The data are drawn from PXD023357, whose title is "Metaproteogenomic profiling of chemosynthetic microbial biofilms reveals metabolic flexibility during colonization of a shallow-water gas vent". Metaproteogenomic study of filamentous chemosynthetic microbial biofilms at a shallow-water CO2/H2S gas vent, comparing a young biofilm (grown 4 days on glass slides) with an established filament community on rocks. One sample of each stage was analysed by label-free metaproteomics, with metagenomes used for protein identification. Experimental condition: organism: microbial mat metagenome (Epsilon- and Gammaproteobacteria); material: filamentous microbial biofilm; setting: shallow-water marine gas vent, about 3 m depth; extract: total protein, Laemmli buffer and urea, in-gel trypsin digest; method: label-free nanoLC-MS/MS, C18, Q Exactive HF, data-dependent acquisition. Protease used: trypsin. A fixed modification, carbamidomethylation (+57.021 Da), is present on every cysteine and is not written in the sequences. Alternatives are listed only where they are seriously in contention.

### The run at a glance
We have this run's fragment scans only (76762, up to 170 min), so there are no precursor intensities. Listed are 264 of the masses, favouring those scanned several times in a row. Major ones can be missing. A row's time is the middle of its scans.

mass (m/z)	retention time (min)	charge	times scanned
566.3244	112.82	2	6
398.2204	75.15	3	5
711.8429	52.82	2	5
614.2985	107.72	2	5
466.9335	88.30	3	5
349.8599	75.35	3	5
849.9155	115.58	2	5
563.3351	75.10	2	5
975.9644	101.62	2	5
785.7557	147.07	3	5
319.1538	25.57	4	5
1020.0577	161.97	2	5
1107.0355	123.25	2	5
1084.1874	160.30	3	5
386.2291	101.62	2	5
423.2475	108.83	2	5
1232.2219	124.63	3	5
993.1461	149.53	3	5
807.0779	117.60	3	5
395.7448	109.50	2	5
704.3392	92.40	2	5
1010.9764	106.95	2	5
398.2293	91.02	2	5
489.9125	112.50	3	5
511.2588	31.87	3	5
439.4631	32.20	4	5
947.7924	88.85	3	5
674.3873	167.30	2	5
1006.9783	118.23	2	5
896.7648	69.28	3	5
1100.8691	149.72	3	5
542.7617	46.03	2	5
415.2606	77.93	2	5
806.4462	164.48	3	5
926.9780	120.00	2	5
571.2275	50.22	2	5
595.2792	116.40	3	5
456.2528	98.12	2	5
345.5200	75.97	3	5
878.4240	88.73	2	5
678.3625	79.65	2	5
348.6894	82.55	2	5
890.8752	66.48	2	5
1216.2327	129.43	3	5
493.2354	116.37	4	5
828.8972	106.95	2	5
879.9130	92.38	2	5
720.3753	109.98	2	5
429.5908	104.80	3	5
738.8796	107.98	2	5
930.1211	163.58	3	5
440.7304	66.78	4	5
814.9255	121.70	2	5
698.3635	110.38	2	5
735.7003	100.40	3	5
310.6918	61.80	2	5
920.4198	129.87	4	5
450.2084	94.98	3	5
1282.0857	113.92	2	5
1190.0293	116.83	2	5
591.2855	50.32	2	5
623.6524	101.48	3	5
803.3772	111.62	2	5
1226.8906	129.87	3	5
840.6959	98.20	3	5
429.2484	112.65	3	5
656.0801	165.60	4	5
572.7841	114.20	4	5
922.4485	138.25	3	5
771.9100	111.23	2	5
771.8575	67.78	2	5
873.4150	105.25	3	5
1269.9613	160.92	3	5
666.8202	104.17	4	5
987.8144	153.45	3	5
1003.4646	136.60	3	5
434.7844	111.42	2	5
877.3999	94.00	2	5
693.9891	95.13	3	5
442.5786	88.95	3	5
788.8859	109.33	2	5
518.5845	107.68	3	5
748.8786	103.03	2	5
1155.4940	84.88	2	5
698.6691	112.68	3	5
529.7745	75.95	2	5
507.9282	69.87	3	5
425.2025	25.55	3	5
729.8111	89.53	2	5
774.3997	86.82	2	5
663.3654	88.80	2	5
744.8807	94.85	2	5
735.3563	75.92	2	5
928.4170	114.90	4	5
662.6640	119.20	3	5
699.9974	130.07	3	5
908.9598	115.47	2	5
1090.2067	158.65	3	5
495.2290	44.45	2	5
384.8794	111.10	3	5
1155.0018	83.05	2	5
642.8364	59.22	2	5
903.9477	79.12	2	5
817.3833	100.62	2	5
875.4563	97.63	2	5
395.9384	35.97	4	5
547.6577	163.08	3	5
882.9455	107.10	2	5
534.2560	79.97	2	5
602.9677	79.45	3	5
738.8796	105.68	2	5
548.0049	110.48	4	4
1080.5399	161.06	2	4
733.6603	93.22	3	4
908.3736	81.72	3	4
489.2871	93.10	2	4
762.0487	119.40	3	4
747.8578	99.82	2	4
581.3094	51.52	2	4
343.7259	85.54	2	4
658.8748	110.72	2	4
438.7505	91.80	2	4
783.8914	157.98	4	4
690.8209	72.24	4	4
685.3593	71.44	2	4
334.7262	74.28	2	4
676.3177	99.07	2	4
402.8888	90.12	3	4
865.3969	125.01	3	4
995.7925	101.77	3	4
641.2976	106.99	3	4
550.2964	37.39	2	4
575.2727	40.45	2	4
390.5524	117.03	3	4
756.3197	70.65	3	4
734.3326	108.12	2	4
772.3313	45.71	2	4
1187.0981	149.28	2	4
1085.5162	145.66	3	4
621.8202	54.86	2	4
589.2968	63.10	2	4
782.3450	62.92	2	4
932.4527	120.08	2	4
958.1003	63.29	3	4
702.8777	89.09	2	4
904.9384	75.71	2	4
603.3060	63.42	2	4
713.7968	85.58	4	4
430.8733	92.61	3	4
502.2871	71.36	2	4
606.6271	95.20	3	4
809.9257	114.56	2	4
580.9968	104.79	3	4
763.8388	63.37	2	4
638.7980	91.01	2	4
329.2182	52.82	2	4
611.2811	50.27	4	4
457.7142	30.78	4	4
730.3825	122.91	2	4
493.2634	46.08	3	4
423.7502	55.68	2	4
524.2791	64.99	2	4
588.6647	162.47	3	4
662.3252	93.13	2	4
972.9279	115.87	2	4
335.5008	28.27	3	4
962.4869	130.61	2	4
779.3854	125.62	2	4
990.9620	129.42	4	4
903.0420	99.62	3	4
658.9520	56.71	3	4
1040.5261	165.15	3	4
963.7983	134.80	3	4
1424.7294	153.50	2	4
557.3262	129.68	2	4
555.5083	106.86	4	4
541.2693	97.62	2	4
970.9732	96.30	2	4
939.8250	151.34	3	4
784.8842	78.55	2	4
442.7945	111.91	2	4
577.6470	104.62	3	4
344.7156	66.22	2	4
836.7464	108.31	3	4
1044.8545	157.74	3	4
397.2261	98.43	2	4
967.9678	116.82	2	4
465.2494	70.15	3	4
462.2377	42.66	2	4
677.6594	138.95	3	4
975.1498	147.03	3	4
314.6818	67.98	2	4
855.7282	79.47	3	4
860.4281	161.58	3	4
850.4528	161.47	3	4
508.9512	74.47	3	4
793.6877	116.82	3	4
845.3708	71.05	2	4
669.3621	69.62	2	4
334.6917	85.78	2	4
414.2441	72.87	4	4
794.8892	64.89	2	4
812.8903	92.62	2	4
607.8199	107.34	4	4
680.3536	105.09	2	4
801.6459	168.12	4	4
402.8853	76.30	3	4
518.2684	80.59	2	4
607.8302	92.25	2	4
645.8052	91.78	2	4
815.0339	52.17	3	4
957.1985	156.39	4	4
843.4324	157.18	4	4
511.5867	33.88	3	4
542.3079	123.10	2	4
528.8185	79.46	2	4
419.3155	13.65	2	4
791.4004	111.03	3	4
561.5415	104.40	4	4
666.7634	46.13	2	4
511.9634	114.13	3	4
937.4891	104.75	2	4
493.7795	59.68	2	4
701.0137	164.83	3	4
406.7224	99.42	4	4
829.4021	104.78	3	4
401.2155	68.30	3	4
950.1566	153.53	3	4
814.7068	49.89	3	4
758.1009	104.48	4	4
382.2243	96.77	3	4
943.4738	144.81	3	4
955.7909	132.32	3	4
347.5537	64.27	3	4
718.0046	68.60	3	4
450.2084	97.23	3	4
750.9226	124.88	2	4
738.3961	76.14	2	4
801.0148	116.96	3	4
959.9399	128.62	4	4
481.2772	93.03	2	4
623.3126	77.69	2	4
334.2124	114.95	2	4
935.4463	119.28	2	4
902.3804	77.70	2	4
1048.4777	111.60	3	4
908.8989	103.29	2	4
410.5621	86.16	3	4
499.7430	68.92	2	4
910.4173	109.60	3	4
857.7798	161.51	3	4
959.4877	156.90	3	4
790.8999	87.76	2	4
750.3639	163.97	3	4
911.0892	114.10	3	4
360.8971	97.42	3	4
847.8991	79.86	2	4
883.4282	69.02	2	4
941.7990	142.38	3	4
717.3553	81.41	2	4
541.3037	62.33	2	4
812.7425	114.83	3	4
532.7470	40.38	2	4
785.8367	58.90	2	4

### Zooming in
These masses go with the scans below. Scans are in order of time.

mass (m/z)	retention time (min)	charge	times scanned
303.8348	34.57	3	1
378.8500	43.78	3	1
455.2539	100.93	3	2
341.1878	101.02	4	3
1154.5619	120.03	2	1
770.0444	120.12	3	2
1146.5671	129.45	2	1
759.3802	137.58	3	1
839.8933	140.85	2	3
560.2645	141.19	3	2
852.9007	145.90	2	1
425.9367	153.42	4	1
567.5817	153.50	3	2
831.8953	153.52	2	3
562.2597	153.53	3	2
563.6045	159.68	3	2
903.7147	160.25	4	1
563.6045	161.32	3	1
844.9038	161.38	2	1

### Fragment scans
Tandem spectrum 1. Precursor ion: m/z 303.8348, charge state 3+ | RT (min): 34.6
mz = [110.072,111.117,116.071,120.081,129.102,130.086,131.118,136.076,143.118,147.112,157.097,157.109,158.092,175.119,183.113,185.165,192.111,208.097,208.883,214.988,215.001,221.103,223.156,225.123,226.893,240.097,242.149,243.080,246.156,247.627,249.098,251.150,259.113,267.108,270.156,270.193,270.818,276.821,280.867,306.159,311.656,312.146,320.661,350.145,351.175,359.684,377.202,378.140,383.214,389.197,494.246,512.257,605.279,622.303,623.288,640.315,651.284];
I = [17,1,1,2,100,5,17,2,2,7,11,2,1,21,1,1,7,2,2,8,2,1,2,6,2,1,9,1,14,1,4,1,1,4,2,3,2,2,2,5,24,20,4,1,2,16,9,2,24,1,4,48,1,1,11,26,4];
Candidate: GVLQEHAR
Conf.: very high, 99%
Could also be: none
Peak assignments: 129.102 -> a2, 512.257 -> y4, 640.315 -> y5, 383.214 -> y3, 311.656 -> y5-18^2, 175.119 -> y1, 312.146 -> y5-17^2, 110.072 -> H immonium, 246.156 -> y2, 623.288 -> y5-17, 157.097 -> b2, 242.149 -> LQ internal, 377.202 -> y6^2, 192.111 -> y3^2, 320.661 -> y5^2, 267.108 -> EH internal, 494.246 -> y4-18, 249.098 -> EH-18 internal, 157.109 -> y1-18, 247.627 -> y4-18^2, 622.303 -> y5-18, 158.092 -> y1-17

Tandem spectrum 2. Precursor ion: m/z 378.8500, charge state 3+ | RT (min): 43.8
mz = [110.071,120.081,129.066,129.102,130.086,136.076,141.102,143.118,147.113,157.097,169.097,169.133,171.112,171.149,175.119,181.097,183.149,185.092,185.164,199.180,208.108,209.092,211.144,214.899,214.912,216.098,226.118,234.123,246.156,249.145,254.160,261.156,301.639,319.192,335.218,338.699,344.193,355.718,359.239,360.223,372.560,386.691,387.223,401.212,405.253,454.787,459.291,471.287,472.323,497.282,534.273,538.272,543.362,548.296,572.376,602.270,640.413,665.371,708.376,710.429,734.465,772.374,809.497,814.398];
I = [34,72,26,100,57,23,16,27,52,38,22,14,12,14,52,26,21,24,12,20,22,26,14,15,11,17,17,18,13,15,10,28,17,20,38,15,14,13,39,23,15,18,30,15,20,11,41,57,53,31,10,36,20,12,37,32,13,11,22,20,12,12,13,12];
Candidate: TNFGIGHNM(+15.99)K
Conf.: high, 90%
Could also be: none
Peak assignments: 129.102 -> y1-18, 120.081 -> F immonium, 130.086 -> y1-17, 147.113 -> y1, 538.272 -> y5-64, 110.071 -> H immonium, 602.270 -> y5, 708.376 -> y7-64, 386.691 -> y7^2, 216.098 -> b2, 301.639 -> y5^2, 344.193 -> y3-64, 772.374 -> y7
Probably mixed in: RPKDPALIAR (3+, m/z 379.57): 175.119 -> y1, 246.156 -> y2, 254.160 -> b2, 359.239 -> y3, 472.323 -> y4, 497.282 -> b4, 543.362 -> y5, 640.413 -> y6, 665.371 -> b6

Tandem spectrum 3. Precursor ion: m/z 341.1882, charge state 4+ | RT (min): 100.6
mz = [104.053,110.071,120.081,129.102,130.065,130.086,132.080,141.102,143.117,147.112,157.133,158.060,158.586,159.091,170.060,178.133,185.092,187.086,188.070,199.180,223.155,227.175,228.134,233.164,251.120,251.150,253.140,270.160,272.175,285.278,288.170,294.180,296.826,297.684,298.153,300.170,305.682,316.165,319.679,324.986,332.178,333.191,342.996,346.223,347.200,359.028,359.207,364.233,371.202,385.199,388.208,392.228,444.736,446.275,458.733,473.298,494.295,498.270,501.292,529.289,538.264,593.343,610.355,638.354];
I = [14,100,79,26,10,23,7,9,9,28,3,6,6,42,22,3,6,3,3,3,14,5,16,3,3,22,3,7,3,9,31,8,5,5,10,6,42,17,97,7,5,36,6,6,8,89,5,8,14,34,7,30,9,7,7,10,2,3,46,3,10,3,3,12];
Candidate: HILHHMFIWK
Conf.: very high, 99%
Could also be: none
Peak assignments: 110.071 -> H immonium, 319.679 -> b5^2, 120.081 -> F immonium, 501.292 -> b4, 159.091 -> W immonium, 333.191 -> y2, 385.199 -> b6^2, 147.112 -> y1, 129.102 -> y1-18, 130.086 -> y1-17, 251.150 -> b2, 316.165 -> y2-17, 104.053 -> M immonium, 223.155 -> a2, 371.202 -> y8^3, 638.354 -> b5, 473.298 -> a4, 364.233 -> b3, 458.733 -> b7^2, 388.208 -> LHH internal, 446.275 -> y3, 346.223 -> b3-18, 300.170 -> IW internal, 158.586 -> y2-17^2, 227.175 -> IL internal, 272.175 -> IW-28 internal, 610.355 -> a5, 593.343 -> y4, 199.180 -> IL-28 internal

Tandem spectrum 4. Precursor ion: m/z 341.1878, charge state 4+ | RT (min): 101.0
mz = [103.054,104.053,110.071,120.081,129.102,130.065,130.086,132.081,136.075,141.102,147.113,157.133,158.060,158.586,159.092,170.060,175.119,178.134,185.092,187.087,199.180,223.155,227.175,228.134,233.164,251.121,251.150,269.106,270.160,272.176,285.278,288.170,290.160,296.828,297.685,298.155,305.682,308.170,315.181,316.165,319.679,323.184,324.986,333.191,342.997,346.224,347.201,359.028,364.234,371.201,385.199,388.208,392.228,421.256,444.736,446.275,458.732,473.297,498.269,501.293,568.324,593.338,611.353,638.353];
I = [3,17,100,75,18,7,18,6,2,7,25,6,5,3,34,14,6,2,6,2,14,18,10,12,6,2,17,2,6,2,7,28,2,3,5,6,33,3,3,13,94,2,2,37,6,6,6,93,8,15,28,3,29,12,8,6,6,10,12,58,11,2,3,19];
Same precursor as scan 3 and at about the same time. The peaks in common include scan 3's b5^2, b6^2, b7^2, y1, y2, y3, y4 and y8^3.
Candidate: HILHHMFIWK
Conf.: very high, 99%
Could also be: none
Peak assignments: 110.071 -> H immonium, 319.679 -> b5^2, 120.081 -> F immonium, 501.293 -> b4, 333.191 -> y2, 159.092 -> W immonium, 385.199 -> b6^2, 147.113 -> y1, 638.353 -> b5, 223.155 -> a2, 130.086 -> y1-17, 129.102 -> y1-18, 104.053 -> M immonium, 251.150 -> b2, 371.201 -> y8^3, 199.180 -> IL-28 internal, 316.165 -> y2-17, 227.175 -> IL internal, 473.297 -> a4, 364.234 -> b3, 458.732 -> b7^2, 446.275 -> y3, 346.224 -> b3-18, 158.586 -> y2-17^2, 315.181 -> y2-18, 388.208 -> LHH internal, 269.106 -> HM internal, 593.338 -> y4

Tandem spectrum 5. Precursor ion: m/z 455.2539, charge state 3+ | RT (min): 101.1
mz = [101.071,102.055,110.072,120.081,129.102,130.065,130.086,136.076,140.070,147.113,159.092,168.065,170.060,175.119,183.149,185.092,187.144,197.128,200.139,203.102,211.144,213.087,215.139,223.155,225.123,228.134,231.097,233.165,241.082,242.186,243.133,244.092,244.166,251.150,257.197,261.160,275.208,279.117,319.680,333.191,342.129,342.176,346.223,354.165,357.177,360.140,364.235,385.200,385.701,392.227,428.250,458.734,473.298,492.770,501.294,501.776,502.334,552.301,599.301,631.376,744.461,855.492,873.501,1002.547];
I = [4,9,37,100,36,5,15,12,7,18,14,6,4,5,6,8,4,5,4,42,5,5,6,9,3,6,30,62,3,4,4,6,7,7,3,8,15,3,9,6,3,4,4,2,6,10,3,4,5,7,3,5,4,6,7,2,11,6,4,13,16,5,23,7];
Candidate: HILHHMFIWK with an M+2 precursor
Conf.: high, 90%
Could also be: none
Peak assignments: 120.081 -> F immonium, 110.072 -> H immonium, 129.102 -> y1-18, 147.113 -> y1, 130.086 -> y1-17, 159.092 -> W immonium, 223.155 -> a2, 319.680 -> b5^2, 501.294 -> b4, 251.150 -> b2, 333.191 -> y2, 385.701 -> b6^2 13C, 458.734 -> b7^2, 385.200 -> b6^2, 346.223 -> b3-18, 473.298 -> a4, 364.235 -> b3

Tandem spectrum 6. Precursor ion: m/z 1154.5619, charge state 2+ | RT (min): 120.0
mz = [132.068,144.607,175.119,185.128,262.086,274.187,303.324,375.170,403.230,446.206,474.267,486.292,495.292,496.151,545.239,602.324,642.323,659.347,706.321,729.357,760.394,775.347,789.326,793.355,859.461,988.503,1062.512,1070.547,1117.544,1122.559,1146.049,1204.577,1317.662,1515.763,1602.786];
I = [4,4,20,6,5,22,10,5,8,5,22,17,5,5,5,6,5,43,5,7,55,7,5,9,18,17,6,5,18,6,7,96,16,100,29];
Candidate: ALLGGM(+15.99)M(+15.99)SPTISEEVTGQAEVR
Conf.: very high, 99%
Could also be: none
Peak assignments: 1515.763 -> y14, 1204.577 -> y11, 760.394 -> y7, 659.347 -> y6, 1602.786 -> y15, 474.267 -> y4, 274.187 -> y2, 175.119 -> y1, 859.461 -> y8, 1117.544 -> y10, 988.503 -> y9, 1317.662 -> y12, 793.355 -> b8, 403.230 -> y3, 729.357 -> b8-64, 775.347 -> b8-18, 1146.049 -> p-17^2, 185.128 -> b2, 1122.559 -> p-64^2, 602.324 -> y5, 642.323 -> y6-17, 375.170 -> LGGM(+15.99) internal, 262.086 -> GGM(+15.99) internal, 495.292 -> b6-64, 706.321 -> b7

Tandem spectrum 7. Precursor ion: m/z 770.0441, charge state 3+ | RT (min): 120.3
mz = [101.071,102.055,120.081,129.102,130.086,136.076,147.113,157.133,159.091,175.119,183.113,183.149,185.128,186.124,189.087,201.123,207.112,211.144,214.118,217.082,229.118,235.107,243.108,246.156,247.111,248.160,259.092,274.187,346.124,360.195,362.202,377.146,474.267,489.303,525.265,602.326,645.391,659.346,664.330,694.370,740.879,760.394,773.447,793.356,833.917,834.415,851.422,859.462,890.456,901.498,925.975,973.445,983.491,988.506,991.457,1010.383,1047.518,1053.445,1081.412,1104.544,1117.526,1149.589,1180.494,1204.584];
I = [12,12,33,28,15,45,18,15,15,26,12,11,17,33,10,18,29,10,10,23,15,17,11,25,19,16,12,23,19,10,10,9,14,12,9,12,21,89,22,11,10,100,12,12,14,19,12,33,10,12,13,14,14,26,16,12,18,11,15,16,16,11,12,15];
The same neutral mass as scan 6, at another charge and at about the same time. Recurring here: that scan's y2, y4, y5, y6, y7, y8, y9 and y11.
Candidate: ALLGGM(+15.99)M(+15.99)SPTISEEVTGQAEVR
Conf.: very high, 99%
Could also be: none
Peak assignments: 760.394 -> y7, 659.346 -> y6, 859.462 -> y8, 988.506 -> y9, 175.119 -> y1, 274.187 -> y2, 346.124 -> SEE internal, 185.128 -> b2, 991.457 -> b10, 1104.544 -> b11, 1204.584 -> y11, 157.133 -> a2, 474.267 -> y4, 973.445 -> b10-18, 602.326 -> y5, 793.356 -> b8, 101.071 -> Q immonium, 102.055 -> E immonium

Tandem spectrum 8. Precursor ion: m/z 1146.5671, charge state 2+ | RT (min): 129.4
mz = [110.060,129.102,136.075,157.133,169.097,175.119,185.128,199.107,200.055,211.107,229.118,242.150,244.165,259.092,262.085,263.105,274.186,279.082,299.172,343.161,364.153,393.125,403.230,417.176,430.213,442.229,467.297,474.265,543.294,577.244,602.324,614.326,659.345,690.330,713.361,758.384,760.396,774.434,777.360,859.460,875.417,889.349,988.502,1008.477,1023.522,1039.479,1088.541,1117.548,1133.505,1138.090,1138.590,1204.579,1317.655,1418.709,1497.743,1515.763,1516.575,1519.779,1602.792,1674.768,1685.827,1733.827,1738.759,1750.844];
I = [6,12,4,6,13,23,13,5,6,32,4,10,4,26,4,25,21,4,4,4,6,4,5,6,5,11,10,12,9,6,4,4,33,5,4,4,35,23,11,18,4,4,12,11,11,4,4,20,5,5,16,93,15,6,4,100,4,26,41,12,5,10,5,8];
Compared with scan 6, this peptide measures about 15.99 Da lighter. The peaks in common include scan 6's y7, y8, y9, y10, y11, y12, y14 and y15. Shifted by that mass: that scan's b7 to 690.330, b8 to 777.360.
Candidate: ALLGGMM(+15.99)SPTISEEVTGQAEVR
Conf.: high, 90%
Could also be: ALLGGM(+15.99)MSPTISEEVTGQAEVR (very low, 5%)
Positional isomers that this scan does not fully resolve.
Peak assignments, assuming the first: 1515.763 -> y14, 1204.579 -> y11, 1602.792 -> y15, 760.396 -> y7, 659.345 -> y6, 211.107 -> EV-18 internal, 259.092 -> EE internal, 175.119 -> y1, 274.186 -> y2, 1117.548 -> y10, 859.460 -> y8, 1317.655 -> y12, 185.128 -> b2, 474.265 -> y4, 988.502 -> y9, 777.360 -> b8, 543.294 -> b6, 1418.709 -> y13, 157.133 -> a2, 690.330 -> b7, 403.230 -> y3, 199.107 -> PT internal, 1685.827 -> y16-64, 602.324 -> y5, 1497.743 -> y14-18, 229.118 -> EV internal, 758.384 -> y14^2, 1088.541 -> b11, 279.082 -> MM(+15.99) internal, 713.361 -> b8-64, 875.417 -> y16^2, 393.125 -> GGMM(+15.99) internal

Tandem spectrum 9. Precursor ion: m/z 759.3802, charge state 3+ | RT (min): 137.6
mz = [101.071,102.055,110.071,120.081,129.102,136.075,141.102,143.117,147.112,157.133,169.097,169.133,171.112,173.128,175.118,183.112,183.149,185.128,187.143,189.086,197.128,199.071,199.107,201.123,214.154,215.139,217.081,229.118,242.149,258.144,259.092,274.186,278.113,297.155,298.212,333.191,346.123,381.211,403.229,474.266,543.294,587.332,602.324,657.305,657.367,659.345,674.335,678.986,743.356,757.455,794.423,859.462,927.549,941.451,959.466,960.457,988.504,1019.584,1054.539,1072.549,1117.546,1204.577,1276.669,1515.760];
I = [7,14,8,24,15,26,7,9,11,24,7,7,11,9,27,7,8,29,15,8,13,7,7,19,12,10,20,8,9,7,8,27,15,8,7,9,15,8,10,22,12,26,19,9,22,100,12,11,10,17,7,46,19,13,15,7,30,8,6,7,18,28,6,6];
Against scan 8, this peptide measures about 16.00 Da lighter. Shared peaks include scan 8's y4, y5, y6, y8, y9, y10, y11 and y14. Moved by the same mass: scan 8's b7 to 674.335, b11 to 1072.549.
Candidate: ALLGGMMSPTISEEVTGQAEVR
Conf.: very high, 99%
Could also be: none
Peak assignments: 659.345 -> y6, 859.462 -> y8, 988.504 -> y9, 185.128 -> b2, 1204.577 -> y11, 175.118 -> y1, 274.186 -> y2, 157.133 -> a2, 474.266 -> y4, 217.081 -> SE internal, 201.123 -> IS internal, 602.324 -> y5, 1117.546 -> y10, 346.123 -> SEE internal, 959.466 -> b10, 187.143 -> TI-28 internal, 102.055 -> E immonium, 941.451 -> b10-18, 197.128 -> TI-18 internal, 543.294 -> b6, 674.335 -> b7, 171.112 -> LG internal, 215.139 -> TI internal, 743.356 -> b8-18, 403.229 -> y3, 173.128 -> IS-28 internal, 657.305 -> PTISEE internal, 143.117 -> LG-28 internal, 259.092 -> EE internal, 229.118 -> EV internal, 189.086 -> SE-28 internal, 298.212 -> b3, 1072.549 -> b11, 199.107 -> PT internal, 183.112 -> IS-18 internal, 101.071 -> Q immonium, 199.071 -> SE-18 internal, 258.144 -> VTG internal, 1515.760 -> y14, 1054.539 -> b11-18

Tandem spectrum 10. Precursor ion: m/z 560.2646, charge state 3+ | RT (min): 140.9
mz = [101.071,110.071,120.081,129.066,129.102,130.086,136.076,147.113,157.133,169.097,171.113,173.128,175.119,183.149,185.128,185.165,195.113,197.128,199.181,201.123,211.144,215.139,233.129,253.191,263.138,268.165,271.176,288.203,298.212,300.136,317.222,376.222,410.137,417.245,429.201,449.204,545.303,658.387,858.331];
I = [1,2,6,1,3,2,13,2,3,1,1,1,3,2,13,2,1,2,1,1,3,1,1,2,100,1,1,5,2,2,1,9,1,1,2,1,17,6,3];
Candidate: IGYDFM(+15.99)DYLGAELR
Conf.: low, 50%
Could also be: LGYDFM(+15.99)DYLGAELR (low, 50%)
Mass alone cannot separate the I and L versions.
Peak assignments, assuming the first: 545.303 -> y5, 136.076 -> Y immonium, 120.081 -> F immonium, 658.387 -> y6, 288.203 -> y2, 175.119 -> y1, 858.331 -> b7, 449.204 -> b4, 417.245 -> y3, 410.137 -> DFM(+15.99) internal, 271.176 -> y2-17, 171.113 -> b2

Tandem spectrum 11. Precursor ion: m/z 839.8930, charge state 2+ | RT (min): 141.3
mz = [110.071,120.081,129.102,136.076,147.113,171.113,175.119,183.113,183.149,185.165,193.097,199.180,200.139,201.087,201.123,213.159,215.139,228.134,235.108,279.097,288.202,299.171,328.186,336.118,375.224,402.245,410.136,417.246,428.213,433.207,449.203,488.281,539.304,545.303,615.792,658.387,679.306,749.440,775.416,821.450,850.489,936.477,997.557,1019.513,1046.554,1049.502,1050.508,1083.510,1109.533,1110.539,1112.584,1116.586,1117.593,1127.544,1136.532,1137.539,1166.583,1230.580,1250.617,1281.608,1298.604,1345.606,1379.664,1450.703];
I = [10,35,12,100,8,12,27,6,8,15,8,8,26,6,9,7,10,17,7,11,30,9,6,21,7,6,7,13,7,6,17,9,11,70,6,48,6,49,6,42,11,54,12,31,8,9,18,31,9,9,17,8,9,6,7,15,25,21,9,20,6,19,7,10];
Candidate: IGYDFM(+15.99)DYLGAELR
Conf.: low, 50%
Could also be: LGYDFM(+15.99)DYLGAELR (low, 50%)
Mass alone cannot separate the I and L versions.
Peak assignments, assuming the first: 136.076 -> Y immonium, 545.303 -> y5, 936.477 -> y8, 658.387 -> y6, 821.450 -> y7, 120.081 -> F immonium, 1019.513 -> y9-64, 1083.510 -> y9, 288.202 -> y2, 175.119 -> y1, 1166.583 -> y10-64, 336.118 -> GYD internal, 1230.580 -> y10, 1281.608 -> y11-64, 1345.606 -> y11, 449.203 -> b4, 417.246 -> y3, 171.113 -> b2, 279.097 -> YD internal, 488.281 -> y4, 410.136 -> DFM(+15.99) internal, 201.087 -> AE internal, 679.306 -> b6-64, 615.792 -> y10^2

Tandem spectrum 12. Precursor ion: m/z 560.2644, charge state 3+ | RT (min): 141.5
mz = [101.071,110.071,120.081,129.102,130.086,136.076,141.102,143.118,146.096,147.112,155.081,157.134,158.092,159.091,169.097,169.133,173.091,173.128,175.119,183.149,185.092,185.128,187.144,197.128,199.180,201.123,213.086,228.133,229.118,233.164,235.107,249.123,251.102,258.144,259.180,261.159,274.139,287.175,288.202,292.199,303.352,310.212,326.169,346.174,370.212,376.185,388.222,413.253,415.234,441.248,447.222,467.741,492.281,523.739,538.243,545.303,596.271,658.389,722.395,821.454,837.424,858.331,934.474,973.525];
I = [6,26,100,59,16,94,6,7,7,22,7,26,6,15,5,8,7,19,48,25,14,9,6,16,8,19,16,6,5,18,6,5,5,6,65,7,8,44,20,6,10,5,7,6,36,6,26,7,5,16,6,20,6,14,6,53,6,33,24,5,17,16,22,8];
Candidate: IGYDFM(+15.99)DYLGAELR
Conf.: low, 45%
Could also be: LGYDFM(+15.99)DYLGAELR (low, 45%)
Mass alone cannot separate the I and L versions.
Peak assignments, assuming the first: 120.081 -> F immonium, 136.076 -> Y immonium, 545.303 -> y5, 175.119 -> y1, 658.389 -> y6, 288.202 -> y2, 858.331 -> b7, 143.118 -> a2, 596.271 -> b5, 158.092 -> y1-17, 821.454 -> y7

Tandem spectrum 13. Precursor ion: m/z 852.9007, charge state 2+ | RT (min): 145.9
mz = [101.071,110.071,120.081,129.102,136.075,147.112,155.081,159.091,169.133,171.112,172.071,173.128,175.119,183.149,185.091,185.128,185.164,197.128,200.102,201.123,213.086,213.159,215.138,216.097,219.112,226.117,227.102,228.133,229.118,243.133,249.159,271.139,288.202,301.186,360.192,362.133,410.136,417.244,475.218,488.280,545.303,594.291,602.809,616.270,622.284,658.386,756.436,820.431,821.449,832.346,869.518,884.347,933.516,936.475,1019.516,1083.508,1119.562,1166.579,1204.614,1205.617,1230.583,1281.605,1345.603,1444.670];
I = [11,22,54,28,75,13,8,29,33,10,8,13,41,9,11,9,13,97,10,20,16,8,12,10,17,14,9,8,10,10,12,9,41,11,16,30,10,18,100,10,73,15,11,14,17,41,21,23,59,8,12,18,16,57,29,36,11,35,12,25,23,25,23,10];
Candidate: (+26.02)-IGYDFM(+15.99)DYLGAELR
Conf.: low, 45%
Could also be: (+26.02)-LGYDFM(+15.99)DYLGAELR (low, 45%)
Mass alone cannot separate the I and L versions.
Peak assignments, assuming the first: 475.218 -> b4, 197.128 -> b2, 136.075 -> Y immonium, 545.303 -> y5, 821.449 -> y7, 936.475 -> y8, 120.081 -> F immonium, 175.119 -> y1, 288.202 -> y2, 658.386 -> y6, 1083.508 -> y9, 1166.579 -> y10-64, 169.133 -> a2, 1019.516 -> y9-64, 1281.605 -> y11-64, 1345.603 -> y11, 1230.583 -> y10, 884.347 -> b7, 417.244 -> y3, 622.284 -> b5, 360.192 -> b3, 594.291 -> a5, 215.138 -> EL-28 internal, 410.136 -> DFM(+15.99) internal, 171.112 -> LG internal, 1444.670 -> y12-64, 243.133 -> EL internal, 488.280 -> y4

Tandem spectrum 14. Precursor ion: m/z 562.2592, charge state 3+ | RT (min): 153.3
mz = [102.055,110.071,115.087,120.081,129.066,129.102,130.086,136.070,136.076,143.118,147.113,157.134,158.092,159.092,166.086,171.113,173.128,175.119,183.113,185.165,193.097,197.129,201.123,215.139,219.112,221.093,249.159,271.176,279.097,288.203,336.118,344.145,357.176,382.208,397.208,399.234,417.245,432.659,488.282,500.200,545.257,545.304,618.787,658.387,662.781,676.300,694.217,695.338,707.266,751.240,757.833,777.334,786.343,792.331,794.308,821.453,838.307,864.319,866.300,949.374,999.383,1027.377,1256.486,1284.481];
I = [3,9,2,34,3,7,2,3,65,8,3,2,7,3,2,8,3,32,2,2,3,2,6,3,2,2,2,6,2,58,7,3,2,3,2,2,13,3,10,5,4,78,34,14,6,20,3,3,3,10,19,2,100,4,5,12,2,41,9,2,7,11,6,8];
Candidate: IGYDFMDYLGAELR with a sodium ion in place of a proton (+21.982 Da); the site is not settled
Conf.: low, 45%
Could also be: LGYDFMDYLGAELR plus a sodium ion in place of a proton (+21.982 Da), site not determined (low, 45%)
Mass alone cannot separate the I and L versions.
Peak assignments, assuming the first: 786.343 -> y13^2, 545.304 -> y5, 136.076 -> Y immonium, 288.203 -> y2, 864.319 -> b7, 120.081 -> F immonium, 618.787 -> y10^2, 175.119 -> y1, 676.300 -> y11^2, 757.833 -> y12^2, 658.387 -> y6, 417.245 -> y3, 821.453 -> y7, 1027.377 -> b8, 488.282 -> y4, 143.118 -> a2, 171.113 -> b2, 158.092 -> y1-17, 336.118 -> GYD internal, 999.383 -> a8, 271.176 -> y2-17, 545.257 -> y9^2, 129.066 -> GA internal, 193.097 -> GY-28 internal, 102.055 -> E immonium, 777.334 -> y13-18^2, 279.097 -> YD internal, 399.234 -> y3-18, 221.093 -> GY internal

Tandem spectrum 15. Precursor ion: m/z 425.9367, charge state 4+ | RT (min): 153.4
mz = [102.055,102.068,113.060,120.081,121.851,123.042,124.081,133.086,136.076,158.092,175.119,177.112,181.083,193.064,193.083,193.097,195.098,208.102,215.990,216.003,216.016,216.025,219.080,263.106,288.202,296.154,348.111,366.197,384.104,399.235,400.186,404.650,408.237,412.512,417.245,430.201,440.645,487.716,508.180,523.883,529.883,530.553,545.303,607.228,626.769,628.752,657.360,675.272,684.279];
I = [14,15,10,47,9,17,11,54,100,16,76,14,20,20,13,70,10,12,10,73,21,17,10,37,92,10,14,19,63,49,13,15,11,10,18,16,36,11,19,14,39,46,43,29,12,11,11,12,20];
Candidate: IGYDFMDYLGAELR with a calcium ion in place of two protons (+37.947 Da); the site is not settled
Conf.: low, 45%
Could also be: LGYDFMDYLGAELR and a calcium ion in place of two protons (+37.947 Da), position not fixed by the fragments (low, 45%)
Mass alone cannot separate the I and L versions.
Peak assignments, assuming the first: 136.076 -> Y immonium, 288.202 -> y2, 175.119 -> y1, 399.235 -> y3-18, 120.081 -> F immonium, 545.303 -> y5, 684.279 -> y11^2, 417.245 -> y3, 158.092 -> y1-17, 102.055 -> E immonium, 626.769 -> y10^2, 675.272 -> y11-18^2, 487.716 -> y8^2

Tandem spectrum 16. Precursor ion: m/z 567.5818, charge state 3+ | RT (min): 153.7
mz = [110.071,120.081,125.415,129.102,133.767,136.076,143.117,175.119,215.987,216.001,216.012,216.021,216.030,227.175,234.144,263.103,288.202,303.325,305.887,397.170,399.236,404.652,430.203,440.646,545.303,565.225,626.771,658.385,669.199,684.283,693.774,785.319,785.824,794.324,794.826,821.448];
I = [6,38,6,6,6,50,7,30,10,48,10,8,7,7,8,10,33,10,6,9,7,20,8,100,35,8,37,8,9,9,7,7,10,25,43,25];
Candidate: IGYDFMDYLGAELR with a calcium ion in place of two protons (+37.947 Da) (unlocalised)
Conf.: low, 45%
Could also be: LGYDFMDYLGAELR plus a calcium ion in place of two protons (+37.947 Da), site not determined (low, 45%)
Mass alone cannot separate the I and L versions.
Peak assignments, assuming the first: 136.076 -> Y immonium, 794.826 -> y13^2 13C, 120.081 -> F immonium, 626.771 -> y10^2, 545.303 -> y5, 288.202 -> y2, 175.119 -> y1, 794.324 -> y13^2, 821.448 -> y7, 263.103 -> DF internal, 785.824 -> y13-18^2 13C, 684.283 -> y11^2, 658.385 -> y6, 143.117 -> a2, 399.236 -> y3-18, 785.319 -> y13-18^2

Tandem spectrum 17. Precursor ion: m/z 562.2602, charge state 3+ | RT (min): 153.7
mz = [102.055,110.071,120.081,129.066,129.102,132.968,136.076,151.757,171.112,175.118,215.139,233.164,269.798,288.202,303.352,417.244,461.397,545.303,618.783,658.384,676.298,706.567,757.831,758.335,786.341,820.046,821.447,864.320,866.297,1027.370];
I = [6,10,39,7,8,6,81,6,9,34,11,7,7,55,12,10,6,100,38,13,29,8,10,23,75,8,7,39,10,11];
Candidate: IGYDFMDYLGAELR with a sodium ion in place of a proton (+21.982 Da) (unlocalised)
Conf.: low, 45%
Could also be: LGYDFMDYLGAELR plus a sodium ion in place of a proton (+21.982 Da), site not determined (low, 45%)
Mass alone cannot separate the I and L versions.
Peak assignments, assuming the first: 545.303 -> y5, 136.076 -> Y immonium, 786.341 -> y13^2, 288.202 -> y2, 864.320 -> b7, 120.081 -> F immonium, 618.783 -> y10^2, 175.118 -> y1, 676.298 -> y11^2, 658.384 -> y6, 1027.370 -> b8, 417.244 -> y3, 757.831 -> y12^2, 171.112 -> b2, 821.447 -> y7, 129.066 -> GA internal, 102.055 -> E immonium

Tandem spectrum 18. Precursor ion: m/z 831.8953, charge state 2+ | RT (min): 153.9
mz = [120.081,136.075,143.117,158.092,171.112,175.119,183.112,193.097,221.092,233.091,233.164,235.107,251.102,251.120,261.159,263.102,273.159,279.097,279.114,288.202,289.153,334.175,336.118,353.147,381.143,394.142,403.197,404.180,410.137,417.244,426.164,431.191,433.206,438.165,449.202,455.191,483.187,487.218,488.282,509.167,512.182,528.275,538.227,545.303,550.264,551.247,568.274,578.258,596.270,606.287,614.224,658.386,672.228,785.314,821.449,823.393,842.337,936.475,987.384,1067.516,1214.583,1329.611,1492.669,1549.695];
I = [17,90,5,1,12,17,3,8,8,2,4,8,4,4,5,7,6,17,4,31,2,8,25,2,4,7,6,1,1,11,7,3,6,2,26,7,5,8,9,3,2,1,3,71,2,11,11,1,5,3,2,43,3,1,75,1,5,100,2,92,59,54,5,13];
Candidate: IGYDFMDYLGAELR
Conf.: low, 50%
Could also be: LGYDFMDYLGAELR (low, 50%)
Mass alone cannot separate the I and L versions.
Peak assignments, assuming the first: 936.475 -> y8, 1067.516 -> y9, 136.075 -> Y immonium, 821.449 -> y7, 545.303 -> y5, 1214.583 -> y10, 1329.611 -> y11, 658.386 -> y6, 288.202 -> y2, 449.202 -> b4, 336.118 -> GYD internal, 120.081 -> F immonium, 175.119 -> y1, 279.097 -> YD internal, 1549.695 -> y13, 171.112 -> b2, 568.274 -> a5, 417.244 -> y3, 488.282 -> y4, 235.107 -> DF-28 internal, 221.092 -> GY internal, 334.175 -> b3, 193.097 -> GY-28 internal, 394.142 -> DFM internal, 426.164 -> YDF internal, 263.102 -> DF internal, 483.187 -> GYDF internal, 1492.669 -> y12, 143.117 -> a2, 842.337 -> b7, 596.270 -> b5, 251.120 -> FM-28 internal, 251.102 -> YD-28 internal, 279.114 -> FM internal, 431.191 -> b4-18, 509.167 -> DFMD internal, 987.384 -> b8-18, 528.275 -> y5-17, 578.258 -> b5-18, 410.137 -> MDY internal, 158.092 -> y1-17

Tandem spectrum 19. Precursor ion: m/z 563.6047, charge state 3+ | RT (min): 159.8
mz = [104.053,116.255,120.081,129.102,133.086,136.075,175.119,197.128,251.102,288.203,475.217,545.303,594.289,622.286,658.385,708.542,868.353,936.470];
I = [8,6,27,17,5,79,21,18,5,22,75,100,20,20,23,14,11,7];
Candidate: (+26.02)-IGYDFMDYLGAELR
Conf.: low, 45%
Could also be: (+26.02)-LGYDFMDYLGAELR (low, 45%)
Mass alone cannot separate the I and L versions.
Peak assignments, assuming the first: 545.303 -> y5, 136.075 -> Y immonium, 475.217 -> b4, 120.081 -> F immonium, 658.385 -> y6, 288.203 -> y2, 175.119 -> y1, 622.286 -> b5, 594.289 -> a5, 197.128 -> b2, 868.353 -> b7, 104.053 -> M immonium, 936.470 -> y8

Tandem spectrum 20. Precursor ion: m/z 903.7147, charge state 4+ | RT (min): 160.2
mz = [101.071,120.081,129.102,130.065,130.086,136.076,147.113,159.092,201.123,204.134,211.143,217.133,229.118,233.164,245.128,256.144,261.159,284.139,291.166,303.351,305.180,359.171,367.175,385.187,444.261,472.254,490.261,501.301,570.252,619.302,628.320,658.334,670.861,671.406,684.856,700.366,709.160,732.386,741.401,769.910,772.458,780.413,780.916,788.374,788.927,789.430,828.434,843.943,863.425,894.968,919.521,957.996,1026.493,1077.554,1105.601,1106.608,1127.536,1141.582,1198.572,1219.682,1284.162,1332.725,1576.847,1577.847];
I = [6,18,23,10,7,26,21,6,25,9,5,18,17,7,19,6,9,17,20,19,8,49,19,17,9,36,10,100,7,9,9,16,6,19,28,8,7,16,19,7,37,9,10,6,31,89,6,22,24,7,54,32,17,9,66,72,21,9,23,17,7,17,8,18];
Candidate: KQLDERGDEIALIGFTGAPWTLATYMIEGQGTK with an M+2 precursor
Conf.: high, 90%
Could also be: none
Peak assignments: 472.254 -> y5-18, 957.996 -> b18^2, 684.856 -> b12^2, 136.076 -> Y immonium, 863.425 -> y8, 129.102 -> y1-18, 1198.572 -> y11, 1127.536 -> y10, 147.113 -> y1, 367.175 -> PWT-18 internal, 741.401 -> b13^2, 120.081 -> b2-18^2, 385.187 -> PWT internal, 1026.493 -> y9, 732.386 -> y7, 490.261 -> y5, 619.302 -> y6, 1141.582 -> b21-17^2, 628.320 -> b11^2, 305.180 -> y3, 1284.162 -> b24-17^2, 769.910 -> b14^2, 130.086 -> y1-17, 159.092 -> W immonium, 828.434 -> b23^3, 101.071 -> Q immonium

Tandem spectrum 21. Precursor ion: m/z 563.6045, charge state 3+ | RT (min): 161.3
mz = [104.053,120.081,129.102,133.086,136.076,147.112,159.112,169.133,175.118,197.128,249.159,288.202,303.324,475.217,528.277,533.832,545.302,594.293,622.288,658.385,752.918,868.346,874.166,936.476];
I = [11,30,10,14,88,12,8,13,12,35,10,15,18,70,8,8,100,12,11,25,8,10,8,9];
Candidate: (+26.02)-IGYDFMDYLGAELR
Conf.: low, 45%
Could also be: (+26.02)-LGYDFMDYLGAELR (low, 45%)
Mass alone cannot separate the I and L versions.
Peak assignments, assuming the first: 545.302 -> y5, 136.076 -> Y immonium, 475.217 -> b4, 197.128 -> b2, 120.081 -> F immonium, 658.385 -> y6, 288.202 -> y2, 169.133 -> a2, 175.118 -> y1, 594.293 -> a5, 622.288 -> b5, 104.053 -> M immonium, 868.346 -> b7, 936.476 -> y8, 528.277 -> y5-17

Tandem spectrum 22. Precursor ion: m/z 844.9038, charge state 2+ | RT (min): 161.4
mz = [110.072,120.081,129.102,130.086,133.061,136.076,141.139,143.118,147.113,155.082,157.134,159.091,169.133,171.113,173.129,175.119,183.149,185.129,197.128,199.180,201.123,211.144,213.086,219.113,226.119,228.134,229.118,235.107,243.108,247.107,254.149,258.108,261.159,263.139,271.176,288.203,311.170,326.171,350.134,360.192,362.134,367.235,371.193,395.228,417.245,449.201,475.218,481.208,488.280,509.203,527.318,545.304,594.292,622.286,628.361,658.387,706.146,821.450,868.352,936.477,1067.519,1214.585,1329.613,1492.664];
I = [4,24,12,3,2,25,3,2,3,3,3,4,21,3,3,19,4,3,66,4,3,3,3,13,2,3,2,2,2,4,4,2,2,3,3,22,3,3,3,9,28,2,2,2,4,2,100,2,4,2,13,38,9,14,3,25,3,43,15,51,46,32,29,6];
Candidate: (+26.02)-IGYDFMDYLGAELR
Conf.: low, 45%
Could also be: (+26.02)-LGYDFMDYLGAELR (low, 45%)
Mass alone cannot separate the I and L versions.
Peak assignments, assuming the first: 475.218 -> b4, 197.128 -> b2, 936.477 -> y8, 1067.519 -> y9, 821.450 -> y7, 545.304 -> y5, 1214.585 -> y10, 1329.613 -> y11, 136.076 -> Y immonium, 658.387 -> y6, 120.081 -> F immonium, 288.203 -> y2, 169.133 -> a2, 175.119 -> y1, 868.352 -> b7, 622.286 -> b5, 360.192 -> b3, 594.292 -> a5, 1492.664 -> y12, 417.245 -> y3, 488.280 -> y4, 271.176 -> y2-17, 171.113 -> LG internal, 143.118 -> LG-28 internal, 371.193 -> LGAE internal, 449.201 -> DYLG internal, 258.108 -> GAE internal

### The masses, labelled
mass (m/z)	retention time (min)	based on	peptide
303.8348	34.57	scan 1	GVLQEHAR
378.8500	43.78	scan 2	TNFGIGHNM(+15.99)K
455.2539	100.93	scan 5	HILHHMFIWK with an M+2 precursor
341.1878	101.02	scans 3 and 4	HILHHMFIWK
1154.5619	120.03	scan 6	ALLGGM(+15.99)M(+15.99)SPTISEEVTGQAEVR
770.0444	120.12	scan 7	ALLGGM(+15.99)M(+15.99)SPTISEEVTGQAEVR
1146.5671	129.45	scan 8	ALLGGMM(+15.99)SPTISEEVTGQAEVR (site uncertain)
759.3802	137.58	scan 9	ALLGGMMSPTISEEVTGQAEVR
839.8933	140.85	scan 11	IGYDFM(+15.99)DYLGAELR (I or L uncertain)
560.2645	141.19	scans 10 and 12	IGYDFM(+15.99)DYLGAELR (I or L uncertain)
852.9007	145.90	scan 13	(+26.02)-IGYDFM(+15.99)DYLGAELR (I or L uncertain)
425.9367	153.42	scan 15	IGYDFMDYLGAELR + a calcium ion in place of two protons (+37.947 Da) (site open) (I or L uncertain)
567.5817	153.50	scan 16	IGYDFMDYLGAELR, carrying a calcium ion in place of two protons (+37.947 Da) at an undetermined site (I or L uncertain)
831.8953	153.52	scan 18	IGYDFMDYLGAELR (I or L uncertain)
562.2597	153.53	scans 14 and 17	IGYDFMDYLGAELR plus a sodium ion in place of a proton (+21.982 Da), site not determined (I or L uncertain)
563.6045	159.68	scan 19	(+26.02)-IGYDFMDYLGAELR (I or L uncertain)
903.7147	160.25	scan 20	KQLDERGDEIALIGFTGAPWTLATYMIEGQGTK with an M+2 precursor
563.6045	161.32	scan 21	(+26.02)-IGYDFMDYLGAELR (I or L uncertain)
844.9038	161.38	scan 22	(+26.02)-IGYDFMDYLGAELR (I or L uncertain)